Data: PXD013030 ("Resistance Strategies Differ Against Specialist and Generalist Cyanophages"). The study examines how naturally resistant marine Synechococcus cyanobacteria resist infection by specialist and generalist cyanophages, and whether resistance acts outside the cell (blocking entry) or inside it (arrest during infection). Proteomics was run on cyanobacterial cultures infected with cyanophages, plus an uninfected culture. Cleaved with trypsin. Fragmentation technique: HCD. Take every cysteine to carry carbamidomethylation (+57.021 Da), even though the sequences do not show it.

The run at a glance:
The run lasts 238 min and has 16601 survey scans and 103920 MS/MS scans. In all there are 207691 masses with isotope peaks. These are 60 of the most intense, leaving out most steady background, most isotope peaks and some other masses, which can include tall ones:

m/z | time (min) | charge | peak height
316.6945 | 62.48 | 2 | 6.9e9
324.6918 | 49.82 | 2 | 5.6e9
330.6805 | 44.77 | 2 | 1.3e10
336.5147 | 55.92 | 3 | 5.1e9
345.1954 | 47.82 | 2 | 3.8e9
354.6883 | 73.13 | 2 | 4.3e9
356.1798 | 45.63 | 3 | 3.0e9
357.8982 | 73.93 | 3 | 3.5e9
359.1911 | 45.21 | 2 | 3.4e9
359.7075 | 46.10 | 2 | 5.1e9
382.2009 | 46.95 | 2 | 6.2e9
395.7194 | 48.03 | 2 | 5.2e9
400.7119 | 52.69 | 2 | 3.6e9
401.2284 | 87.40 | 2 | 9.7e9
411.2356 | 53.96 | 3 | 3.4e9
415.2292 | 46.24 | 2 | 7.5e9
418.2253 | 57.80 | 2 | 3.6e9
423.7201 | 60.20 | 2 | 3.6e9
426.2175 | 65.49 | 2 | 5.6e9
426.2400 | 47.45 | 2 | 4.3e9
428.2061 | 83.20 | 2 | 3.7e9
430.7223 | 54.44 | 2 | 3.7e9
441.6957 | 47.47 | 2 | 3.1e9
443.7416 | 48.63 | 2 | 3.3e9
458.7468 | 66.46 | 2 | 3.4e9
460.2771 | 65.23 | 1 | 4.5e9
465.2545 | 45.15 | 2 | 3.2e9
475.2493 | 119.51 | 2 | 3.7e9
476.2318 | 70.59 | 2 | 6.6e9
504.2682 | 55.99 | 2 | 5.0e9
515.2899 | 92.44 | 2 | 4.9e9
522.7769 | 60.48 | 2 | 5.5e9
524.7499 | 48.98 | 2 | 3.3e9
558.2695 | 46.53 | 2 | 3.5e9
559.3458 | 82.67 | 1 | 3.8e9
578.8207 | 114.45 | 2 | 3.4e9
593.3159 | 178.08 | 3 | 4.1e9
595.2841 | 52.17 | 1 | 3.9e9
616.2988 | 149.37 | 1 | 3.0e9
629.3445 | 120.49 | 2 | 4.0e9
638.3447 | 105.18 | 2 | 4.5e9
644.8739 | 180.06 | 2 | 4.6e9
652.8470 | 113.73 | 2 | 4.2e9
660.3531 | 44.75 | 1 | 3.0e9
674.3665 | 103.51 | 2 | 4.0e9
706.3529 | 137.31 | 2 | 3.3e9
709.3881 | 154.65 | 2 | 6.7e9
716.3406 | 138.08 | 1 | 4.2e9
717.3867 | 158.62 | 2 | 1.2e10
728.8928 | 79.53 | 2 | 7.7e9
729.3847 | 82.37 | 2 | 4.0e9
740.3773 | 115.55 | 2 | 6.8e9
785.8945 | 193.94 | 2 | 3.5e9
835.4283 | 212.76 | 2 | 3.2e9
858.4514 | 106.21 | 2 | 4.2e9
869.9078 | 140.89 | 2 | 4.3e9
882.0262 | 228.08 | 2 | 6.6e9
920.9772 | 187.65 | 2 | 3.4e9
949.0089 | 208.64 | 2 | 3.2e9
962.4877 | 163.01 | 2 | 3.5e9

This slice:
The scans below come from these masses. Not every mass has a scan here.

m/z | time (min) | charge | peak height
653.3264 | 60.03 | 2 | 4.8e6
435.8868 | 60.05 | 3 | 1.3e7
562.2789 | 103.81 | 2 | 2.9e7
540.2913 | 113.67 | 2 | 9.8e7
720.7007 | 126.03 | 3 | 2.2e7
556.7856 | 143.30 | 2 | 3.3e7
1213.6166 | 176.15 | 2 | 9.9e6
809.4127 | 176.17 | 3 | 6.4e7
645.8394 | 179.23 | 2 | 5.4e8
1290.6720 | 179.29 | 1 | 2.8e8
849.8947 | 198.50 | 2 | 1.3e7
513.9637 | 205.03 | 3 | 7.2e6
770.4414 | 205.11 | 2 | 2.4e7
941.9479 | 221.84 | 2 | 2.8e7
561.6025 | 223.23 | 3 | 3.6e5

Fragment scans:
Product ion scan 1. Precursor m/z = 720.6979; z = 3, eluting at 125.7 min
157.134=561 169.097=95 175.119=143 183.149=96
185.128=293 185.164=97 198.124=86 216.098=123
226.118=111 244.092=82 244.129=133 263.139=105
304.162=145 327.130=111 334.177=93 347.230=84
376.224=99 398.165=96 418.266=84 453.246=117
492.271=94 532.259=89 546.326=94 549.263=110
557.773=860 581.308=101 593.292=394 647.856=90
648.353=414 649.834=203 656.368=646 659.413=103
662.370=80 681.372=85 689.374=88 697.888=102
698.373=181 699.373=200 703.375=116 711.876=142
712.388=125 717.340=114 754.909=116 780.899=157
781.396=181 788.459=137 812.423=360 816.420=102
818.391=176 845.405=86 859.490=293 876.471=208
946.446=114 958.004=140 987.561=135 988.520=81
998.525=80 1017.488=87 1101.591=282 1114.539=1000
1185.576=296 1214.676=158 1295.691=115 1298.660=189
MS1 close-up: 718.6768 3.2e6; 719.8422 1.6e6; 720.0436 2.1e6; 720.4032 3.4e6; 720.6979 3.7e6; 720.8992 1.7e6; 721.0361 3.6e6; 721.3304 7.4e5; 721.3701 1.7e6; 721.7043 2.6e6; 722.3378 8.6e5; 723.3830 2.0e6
Rank 1: AIENTAYVLAPAQTGQHYGR [99%]
Matched peaks:
ion	m/z
a2	157.134
int AP	169.097
y1	175.119
b2	185.128
int NT	216.098
int EN	244.092
int YV	263.139
int AYV	334.177
int YVL	376.224
y4	532.259
y10-NH3^2	549.263
y10^2	557.773
y11^2	593.292
y12^2	649.834
y13^2	699.373
y6	717.340
y14^2	780.899
y14^2 isotope	781.396
y15^2	816.420
y7	818.391
b8-NH3	845.405
y8	946.446
y9	1017.488
y10	1114.539
y11	1185.576
y12	1298.660

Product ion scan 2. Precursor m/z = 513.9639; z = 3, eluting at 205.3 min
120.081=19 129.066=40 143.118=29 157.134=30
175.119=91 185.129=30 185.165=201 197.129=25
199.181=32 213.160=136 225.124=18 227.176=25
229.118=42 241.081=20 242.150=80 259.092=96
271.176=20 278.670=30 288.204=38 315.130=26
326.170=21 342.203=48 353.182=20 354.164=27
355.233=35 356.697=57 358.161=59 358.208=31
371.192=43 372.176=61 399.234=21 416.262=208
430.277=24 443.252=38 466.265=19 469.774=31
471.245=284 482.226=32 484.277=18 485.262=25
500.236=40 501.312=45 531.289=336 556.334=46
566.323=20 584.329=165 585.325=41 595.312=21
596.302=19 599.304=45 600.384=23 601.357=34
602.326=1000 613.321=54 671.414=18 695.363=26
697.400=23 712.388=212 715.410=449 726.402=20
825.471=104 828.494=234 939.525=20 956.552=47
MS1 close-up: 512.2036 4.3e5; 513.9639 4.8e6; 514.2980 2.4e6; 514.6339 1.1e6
Rank 1: IVEEIQLLADQLR [99%]
Matched peaks:
ion	m/z
int LA-CO	157.134
y1	175.119
int LA	185.129
a2	185.165
int LL-CO	199.181
b2	213.160
int LL	227.176
int VE	229.118
int EE-H2O	241.081
int IQ	242.150
int EE	259.092
y2-NH3	271.176
y2	288.204
int ADQ	315.130
b3	342.203
int EIQ-H2O	353.182
int EEI-H2O	354.164
int IQL	355.233
int VEE	358.161
y6^2	358.208
int EIQ	371.192
int EEI	372.176
y3-NH3	399.234
y3	416.262
a4	443.252
y8-H2O^2	469.774
b4	471.245
int EIQL	484.277
int EEIQ	500.236
y4	531.289
a5	556.334
b5-H2O	566.323
b5	584.329
y5	602.326
b6-NH3	695.363
y6-H2O	697.400
b6	712.388
y6	715.410
b7	825.471
y7	828.494
y8-NH3	939.525
y8	956.552

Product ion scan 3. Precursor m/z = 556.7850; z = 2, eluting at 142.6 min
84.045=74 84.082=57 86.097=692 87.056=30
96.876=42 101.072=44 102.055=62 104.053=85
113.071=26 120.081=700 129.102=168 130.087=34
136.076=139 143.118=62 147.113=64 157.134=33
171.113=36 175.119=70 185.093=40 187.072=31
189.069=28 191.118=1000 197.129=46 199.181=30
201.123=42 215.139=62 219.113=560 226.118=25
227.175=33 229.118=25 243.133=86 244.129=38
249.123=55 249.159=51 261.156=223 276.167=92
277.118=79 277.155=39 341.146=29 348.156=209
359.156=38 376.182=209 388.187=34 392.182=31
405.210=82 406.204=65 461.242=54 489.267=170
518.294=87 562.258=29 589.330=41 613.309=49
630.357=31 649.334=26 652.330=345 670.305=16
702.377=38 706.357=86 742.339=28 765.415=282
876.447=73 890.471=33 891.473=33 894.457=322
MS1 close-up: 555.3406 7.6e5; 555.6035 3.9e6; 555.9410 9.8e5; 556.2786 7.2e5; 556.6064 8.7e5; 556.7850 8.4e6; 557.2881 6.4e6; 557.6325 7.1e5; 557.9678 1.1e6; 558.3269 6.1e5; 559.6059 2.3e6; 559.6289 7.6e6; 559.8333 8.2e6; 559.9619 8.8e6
Rank 1: AFELYIDNK [99%]
Matched peaks:
ion	m/z
E-H2O immonium	84.045
K-NH3 immonium	84.082
L/I immonium	86.097
N immonium	87.056
E immonium	102.055
F immonium	120.081
y1-H2O	129.102
y1-NH3	130.087
Y immonium	136.076
y1	147.113
a2	191.118
int ID-CO	201.123
int EL-CO	215.139
b2	219.113
int ID	229.118
int EL	243.133
y2-NH3	244.129
int FE-CO	249.123
int LY-CO	249.159
y2	261.156
int FE	277.118
int LY	277.155
b3	348.156
y3-NH3	359.156
y3	376.182
int YID	392.182
b4	461.242
y4	489.267
y5	652.330
y6	765.415
y7-H2O	876.447
y7	894.457

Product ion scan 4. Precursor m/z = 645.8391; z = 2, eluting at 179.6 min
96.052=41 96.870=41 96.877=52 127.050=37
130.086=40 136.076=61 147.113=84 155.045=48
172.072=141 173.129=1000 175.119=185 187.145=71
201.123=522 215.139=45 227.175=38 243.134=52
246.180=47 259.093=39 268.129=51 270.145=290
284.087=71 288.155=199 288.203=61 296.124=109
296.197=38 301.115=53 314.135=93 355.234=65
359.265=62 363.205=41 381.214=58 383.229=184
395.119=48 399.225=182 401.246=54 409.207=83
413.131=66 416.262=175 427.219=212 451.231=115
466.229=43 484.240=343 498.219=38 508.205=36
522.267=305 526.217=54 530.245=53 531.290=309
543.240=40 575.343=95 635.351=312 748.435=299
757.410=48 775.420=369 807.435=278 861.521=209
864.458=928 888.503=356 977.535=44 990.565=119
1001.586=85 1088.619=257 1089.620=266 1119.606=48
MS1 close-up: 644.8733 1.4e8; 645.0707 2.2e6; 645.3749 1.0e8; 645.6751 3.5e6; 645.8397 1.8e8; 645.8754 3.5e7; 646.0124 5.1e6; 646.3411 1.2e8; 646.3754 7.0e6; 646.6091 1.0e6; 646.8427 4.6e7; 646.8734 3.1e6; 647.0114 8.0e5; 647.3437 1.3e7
Rank 1: GNEELLLAFER [99%]
Matched peaks:
ion	m/z
b2-NH3	155.045
b2	172.072
y1	175.119
b3-NH3	284.087
b3	301.115
b4-NH3	413.131
y3	451.231
y4	522.267
b5-NH3	526.217
b5	543.240
y5	635.351
y6	748.435
y7	861.521
y8	990.565
y9	1119.606
Likely interfering peptide: SLSLLEASELVK (2+, m/z 644.87): y1 147.113, b2 201.123, y2 246.180, b3 288.155, y3 359.265, y5 575.343, y7 775.420, y8 888.503, y9 1001.586, y10 1088.619

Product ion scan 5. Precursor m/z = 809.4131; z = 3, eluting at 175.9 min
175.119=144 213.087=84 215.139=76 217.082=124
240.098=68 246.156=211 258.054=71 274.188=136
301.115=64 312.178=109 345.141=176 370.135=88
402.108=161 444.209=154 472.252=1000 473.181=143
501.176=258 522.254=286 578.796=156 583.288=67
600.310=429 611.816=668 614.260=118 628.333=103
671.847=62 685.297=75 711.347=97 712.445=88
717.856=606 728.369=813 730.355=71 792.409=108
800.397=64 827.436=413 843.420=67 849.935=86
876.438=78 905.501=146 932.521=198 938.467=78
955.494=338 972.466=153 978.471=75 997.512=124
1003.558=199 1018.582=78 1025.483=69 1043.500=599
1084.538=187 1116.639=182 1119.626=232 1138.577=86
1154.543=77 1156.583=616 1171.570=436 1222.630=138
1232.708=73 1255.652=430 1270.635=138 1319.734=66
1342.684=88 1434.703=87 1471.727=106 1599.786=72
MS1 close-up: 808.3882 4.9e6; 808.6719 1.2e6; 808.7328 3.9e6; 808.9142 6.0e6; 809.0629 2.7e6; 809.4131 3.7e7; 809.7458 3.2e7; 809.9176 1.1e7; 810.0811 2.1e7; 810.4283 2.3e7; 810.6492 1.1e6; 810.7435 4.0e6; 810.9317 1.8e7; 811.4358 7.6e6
Rank 1: EITDRDLEAIVSEQVQQPEAR [99%]
Matched peaks:
ion	m/z
y1	175.119
a2	215.139
int TD	217.082
y2	246.156
int SEQ	345.141
int VSEQ	444.209
y4	472.252
b9^2	522.254
b10^2	578.796
y5-NH3	583.288
y5	600.310
b11^2	628.333
b12^2	671.847
y6-NH3	711.347
y6	728.369
y14^2	792.409
b14^2	800.397
y7	827.436
b7	843.420
b15^2	849.935
y8-NH3	938.467
y8	955.494
b8	972.466
b9-H2O	1025.483
b9	1043.500
y9	1084.538
b10-H2O	1138.577
y10-NH3	1154.543
b10	1156.583
y10	1171.570
b11	1255.652
y11	1270.635
b12	1342.684
b13	1471.727
b14	1599.786

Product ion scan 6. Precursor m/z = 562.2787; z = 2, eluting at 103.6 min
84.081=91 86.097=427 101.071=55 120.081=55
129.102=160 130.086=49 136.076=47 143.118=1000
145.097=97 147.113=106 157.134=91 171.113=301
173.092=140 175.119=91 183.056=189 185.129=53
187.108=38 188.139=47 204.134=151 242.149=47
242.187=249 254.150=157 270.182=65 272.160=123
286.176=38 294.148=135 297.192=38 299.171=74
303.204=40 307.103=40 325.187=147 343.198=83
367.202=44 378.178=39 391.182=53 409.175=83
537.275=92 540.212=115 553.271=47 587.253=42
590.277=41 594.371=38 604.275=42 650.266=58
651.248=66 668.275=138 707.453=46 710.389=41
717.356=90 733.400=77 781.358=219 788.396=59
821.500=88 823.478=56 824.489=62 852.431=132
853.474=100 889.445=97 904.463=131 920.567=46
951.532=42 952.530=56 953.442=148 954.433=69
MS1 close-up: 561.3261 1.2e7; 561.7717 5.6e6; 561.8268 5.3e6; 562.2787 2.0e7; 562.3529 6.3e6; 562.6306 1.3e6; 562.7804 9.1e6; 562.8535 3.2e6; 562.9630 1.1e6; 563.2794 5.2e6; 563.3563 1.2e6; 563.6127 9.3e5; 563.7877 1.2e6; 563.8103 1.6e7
Rank 1: GITALQMDM[Oxidation]K [99%]
Matched peaks:
ion	m/z
K-NH3 immonium	84.081
L/I immonium	86.097
Q immonium	101.071
y1-H2O	129.102
y1-NH3	130.086
a2	143.118
int TA-CO	145.097
y1	147.113
int AL-CO	157.134
b2	171.113
int TA	173.092
int AL	185.129
int LQ	242.149
b3-H2O	254.150
b3	272.160
int ITA	286.176
y2	294.148
b4-H2O	325.187
b4	343.198
y6^2	391.182
y3	409.175
y4	540.212
precursor-H2O^2	553.271
y5-CH4SO	604.275
y5-H2O	650.266
y5-NH3	651.248
y5	668.275
y6-CH4SO	717.356
y6	781.358
y7-CH4SO	788.396
y8-CH4SO	889.445
y8	953.442

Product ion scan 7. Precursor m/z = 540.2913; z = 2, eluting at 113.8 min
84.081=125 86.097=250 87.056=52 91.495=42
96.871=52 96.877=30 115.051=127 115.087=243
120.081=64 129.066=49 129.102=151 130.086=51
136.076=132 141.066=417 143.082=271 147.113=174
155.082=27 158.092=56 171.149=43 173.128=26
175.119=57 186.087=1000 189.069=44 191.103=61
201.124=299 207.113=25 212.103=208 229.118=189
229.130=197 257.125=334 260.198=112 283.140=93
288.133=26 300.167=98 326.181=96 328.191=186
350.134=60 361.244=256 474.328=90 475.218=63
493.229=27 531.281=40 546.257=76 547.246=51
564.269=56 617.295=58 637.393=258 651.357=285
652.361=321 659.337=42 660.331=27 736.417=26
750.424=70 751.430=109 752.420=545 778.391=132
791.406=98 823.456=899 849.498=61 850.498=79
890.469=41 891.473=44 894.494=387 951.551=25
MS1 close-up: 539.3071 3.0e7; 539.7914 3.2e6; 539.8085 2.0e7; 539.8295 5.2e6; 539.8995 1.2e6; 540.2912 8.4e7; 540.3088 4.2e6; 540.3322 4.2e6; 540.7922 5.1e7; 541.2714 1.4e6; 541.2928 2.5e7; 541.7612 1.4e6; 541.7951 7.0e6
Rank 1: GGAAADYITIK [99%]
Matched peaks:
ion	m/z
K-NH3 immonium	84.081
L/I immonium	86.097
a2	87.056
b2	115.051
int AA-CO	115.087
int GA	129.066
y1-H2O	129.102
y1-NH3	130.086
Y immonium	136.076
int AA	143.082
y1	147.113
a3	158.092
b3	186.087
a4	229.130
b4	257.125
y2	260.198
int ADY	350.134
y3	361.244
y4	474.328
int DYIT	493.229
precursor-H2O^2	531.281
y5	637.393
y6	752.420
y7	823.456
y8	894.494

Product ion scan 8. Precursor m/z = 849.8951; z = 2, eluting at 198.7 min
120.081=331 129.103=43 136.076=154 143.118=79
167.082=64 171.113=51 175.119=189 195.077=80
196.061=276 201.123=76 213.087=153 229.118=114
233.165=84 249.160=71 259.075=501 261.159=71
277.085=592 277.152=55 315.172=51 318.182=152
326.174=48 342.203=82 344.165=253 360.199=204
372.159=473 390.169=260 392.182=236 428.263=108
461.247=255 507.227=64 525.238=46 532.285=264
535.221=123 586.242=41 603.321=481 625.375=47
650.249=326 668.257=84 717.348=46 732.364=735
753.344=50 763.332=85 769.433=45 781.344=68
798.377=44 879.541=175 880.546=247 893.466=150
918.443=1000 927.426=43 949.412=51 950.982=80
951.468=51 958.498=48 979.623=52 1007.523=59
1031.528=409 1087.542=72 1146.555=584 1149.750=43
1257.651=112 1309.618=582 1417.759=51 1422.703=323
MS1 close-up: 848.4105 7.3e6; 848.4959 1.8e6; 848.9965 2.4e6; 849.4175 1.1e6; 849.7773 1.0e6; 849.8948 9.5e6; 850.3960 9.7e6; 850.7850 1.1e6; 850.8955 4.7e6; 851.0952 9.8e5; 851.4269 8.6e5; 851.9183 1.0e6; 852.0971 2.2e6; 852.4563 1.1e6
Rank 1: EM[Oxidation]IYDLWEAATGQR [99%]
Matched peaks:
ion	m/z
Y immonium	136.076
y1	175.119
int DL-CO	201.123
b2-CH4SO	213.087
int DL	229.118
int IY-CO	249.160
b2-H2O	259.075
b2	277.085
int IY	277.152
b3-CH4SO	326.174
y3	360.199
b3-H2O	372.159
b3	390.169
int IYD	392.182
y4	461.247
y5	532.285
b4-H2O	535.221
y6	603.321
b5-H2O	650.249
b5	668.257
b6-CH4SO	717.348
y7	732.364
a6	753.344
b6-H2O	763.332
b6	781.344
y8	918.443
b7-H2O	949.412
y9	1031.528
y10	1146.555
y11	1309.618
y12	1422.703

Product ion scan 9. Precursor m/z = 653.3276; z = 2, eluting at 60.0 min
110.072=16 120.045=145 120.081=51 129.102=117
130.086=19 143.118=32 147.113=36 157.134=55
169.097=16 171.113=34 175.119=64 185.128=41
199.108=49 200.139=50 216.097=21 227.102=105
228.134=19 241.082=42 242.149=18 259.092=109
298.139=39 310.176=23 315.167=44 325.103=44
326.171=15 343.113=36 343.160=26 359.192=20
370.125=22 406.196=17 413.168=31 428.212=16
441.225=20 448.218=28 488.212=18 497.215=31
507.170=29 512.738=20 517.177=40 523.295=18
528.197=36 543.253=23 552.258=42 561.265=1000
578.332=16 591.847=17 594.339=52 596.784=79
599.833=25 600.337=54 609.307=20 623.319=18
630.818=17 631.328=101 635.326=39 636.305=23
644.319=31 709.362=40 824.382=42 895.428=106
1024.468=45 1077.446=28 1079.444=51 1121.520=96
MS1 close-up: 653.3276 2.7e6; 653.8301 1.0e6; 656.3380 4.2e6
Rank 1: LAPEADDAGYRK [99%]
Matched peaks:
ion	m/z
y1-H2O	129.102
y1-NH3	130.086
y1	147.113
a2	157.134
int AP	169.097
b2	185.128
int PE-CO	199.108
int PE	227.102
int APE	298.139
int PEAD	413.168
y8^2	448.218
y9^2	512.738
y4	523.295
y10-H2O^2	552.258
y10^2	561.265
y5	594.339
y11^2	596.784
precursor-H2O^2	644.319
y6	709.362
y7	824.382
y8	895.428
y9	1024.468
y10	1121.520

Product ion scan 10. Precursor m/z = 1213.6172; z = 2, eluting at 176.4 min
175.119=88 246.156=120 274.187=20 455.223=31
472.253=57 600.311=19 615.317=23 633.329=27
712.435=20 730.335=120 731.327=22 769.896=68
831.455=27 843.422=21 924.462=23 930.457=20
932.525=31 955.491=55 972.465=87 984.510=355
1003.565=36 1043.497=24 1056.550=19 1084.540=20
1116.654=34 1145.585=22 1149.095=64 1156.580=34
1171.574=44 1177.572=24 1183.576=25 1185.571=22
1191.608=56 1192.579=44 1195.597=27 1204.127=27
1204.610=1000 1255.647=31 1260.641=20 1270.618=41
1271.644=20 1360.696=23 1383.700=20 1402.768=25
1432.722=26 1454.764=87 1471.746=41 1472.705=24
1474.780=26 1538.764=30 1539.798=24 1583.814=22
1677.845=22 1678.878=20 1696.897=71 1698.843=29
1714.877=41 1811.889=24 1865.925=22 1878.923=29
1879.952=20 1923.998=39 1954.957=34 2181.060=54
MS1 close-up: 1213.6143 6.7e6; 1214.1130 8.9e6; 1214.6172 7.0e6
The same neutral mass as scan 5, in a different charge state. Recurring here: that scan's y1, y2, y4, y5, y8, y9, y10 and y11.
Rank 1: EITDRDLEAIVSEQVQQPEAR [99%]
Matched peaks:
ion	m/z
y1	175.119
y2	246.156
y4-NH3	455.223
y4	472.253
y5	600.311
b5	615.317
b6	730.335
b7	843.422
y8	955.491
b8	972.465
y17^2	984.510
b9	1043.497
y9	1084.540
y20^2	1149.095
b10	1156.580
y10	1171.574
precursor-H2O^2	1204.610
b11	1255.647
y11	1270.618
y12	1383.700
y13	1454.764
b13	1471.746
y14	1583.814
y15-H2O	1678.878
y15	1696.897
b15	1698.843
y16	1811.889
b17	1954.957
b19	2181.060

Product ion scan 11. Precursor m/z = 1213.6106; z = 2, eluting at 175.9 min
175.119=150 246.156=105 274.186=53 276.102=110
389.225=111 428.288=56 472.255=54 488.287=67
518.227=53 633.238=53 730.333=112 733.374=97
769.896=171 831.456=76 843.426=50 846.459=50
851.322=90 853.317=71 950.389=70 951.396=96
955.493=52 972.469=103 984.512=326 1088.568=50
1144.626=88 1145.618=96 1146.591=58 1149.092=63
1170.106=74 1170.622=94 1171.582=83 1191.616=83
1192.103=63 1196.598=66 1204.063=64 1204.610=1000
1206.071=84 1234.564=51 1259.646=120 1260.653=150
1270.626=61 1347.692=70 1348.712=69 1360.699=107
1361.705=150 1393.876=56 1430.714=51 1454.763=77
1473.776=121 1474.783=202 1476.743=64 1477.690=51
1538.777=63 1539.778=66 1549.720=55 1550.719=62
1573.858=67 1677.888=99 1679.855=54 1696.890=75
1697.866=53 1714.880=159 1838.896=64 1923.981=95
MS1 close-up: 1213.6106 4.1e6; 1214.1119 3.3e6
Same neutral mass as scan 5, in a different charge state and at about the same time. The peaks in common include scan 5's b7, b8, y1, y2, y4, y8, y10 and y11.
Rank 1: EITDRDLEAIVSEQVQQPEAR [99%]
Matched peaks:
ion	m/z
y1	175.119
y2	246.156
y4	472.255
b6	730.333
b7	843.426
y8	955.493
b8	972.469
y17^2	984.512
y20^2	1149.092
y10	1171.582
precursor-H2O^2	1204.610
y11	1270.626
y13	1454.763
y15-NH3	1679.855
y15	1696.890

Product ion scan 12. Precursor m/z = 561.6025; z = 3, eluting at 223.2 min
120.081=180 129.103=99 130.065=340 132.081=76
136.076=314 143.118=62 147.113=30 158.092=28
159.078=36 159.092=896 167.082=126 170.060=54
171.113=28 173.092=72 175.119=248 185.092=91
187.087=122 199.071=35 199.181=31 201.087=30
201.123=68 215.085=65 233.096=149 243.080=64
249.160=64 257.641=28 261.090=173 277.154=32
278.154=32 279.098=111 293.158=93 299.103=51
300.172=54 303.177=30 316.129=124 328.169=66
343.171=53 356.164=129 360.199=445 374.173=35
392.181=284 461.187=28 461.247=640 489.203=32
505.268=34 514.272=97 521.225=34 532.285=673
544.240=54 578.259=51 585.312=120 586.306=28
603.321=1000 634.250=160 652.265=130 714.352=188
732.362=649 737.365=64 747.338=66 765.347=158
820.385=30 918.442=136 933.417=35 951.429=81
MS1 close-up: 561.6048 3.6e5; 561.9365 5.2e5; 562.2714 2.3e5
Compared with scan 8, this peptide measures about 15.99 Da lighter. Shared peaks include scan 8's y1, y3, y4, y5, y6, y7 and y8. Shifted by that mass: that scan's b2 to 261.090, b3 to 374.173, b5 to 652.265, b6 to 765.347.
Rank 1: EMIYDLWEAATGQR [99%]
Matched peaks:
ion	m/z
Y immonium	136.076
y1-NH3	158.092
int TG	159.078
W immonium	159.092
int AT	173.092
y1	175.119
int EA	201.087
a2	233.096
b2-H2O	243.080
int IY-CO	249.160
y5-H2O^2	257.641
b2	261.090
int IY	277.154
int YD	279.098
y6-H2O^2	293.158
int LW	300.172
y2	303.177
int WE	316.129
y3-NH3	343.171
b3-H2O	356.164
y3	360.199
b3	374.173
int IYD	392.181
y4	461.247
int IYDL	505.268
y5-H2O	514.272
y5	532.285
int DLWE	544.240
int YDLW	578.259
y6-H2O	585.312
y6	603.321
b5-H2O	634.250
b5	652.265
y7-H2O	714.352
y7	732.362
b6-H2O	747.338
b6	765.347
y8	918.442
b7-H2O	933.417
b7	951.429

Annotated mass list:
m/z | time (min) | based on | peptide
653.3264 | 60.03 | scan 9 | LAPEADDAGYRK
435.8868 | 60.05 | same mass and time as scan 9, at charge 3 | LAPEADDAGYRK
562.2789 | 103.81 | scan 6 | GITALQMDM[Oxidation]K
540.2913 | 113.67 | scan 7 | GGAAADYITIK
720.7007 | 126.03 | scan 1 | AIENTAYVLAPAQTGQHYGR
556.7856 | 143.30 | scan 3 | AFELYIDNK
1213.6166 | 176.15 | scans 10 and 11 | EITDRDLEAIVSEQVQQPEAR
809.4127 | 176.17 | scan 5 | EITDRDLEAIVSEQVQQPEAR
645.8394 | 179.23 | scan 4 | GNEELLLAFER
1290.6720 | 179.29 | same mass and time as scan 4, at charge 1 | GNEELLLAFER
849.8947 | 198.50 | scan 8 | EM[Oxidation]IYDLWEAATGQR
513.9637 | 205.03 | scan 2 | IVEEIQLLADQLR
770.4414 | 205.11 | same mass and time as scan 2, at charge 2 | IVEEIQLLADQLR
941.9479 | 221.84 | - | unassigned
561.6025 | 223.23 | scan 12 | EMIYDLWEAATGQR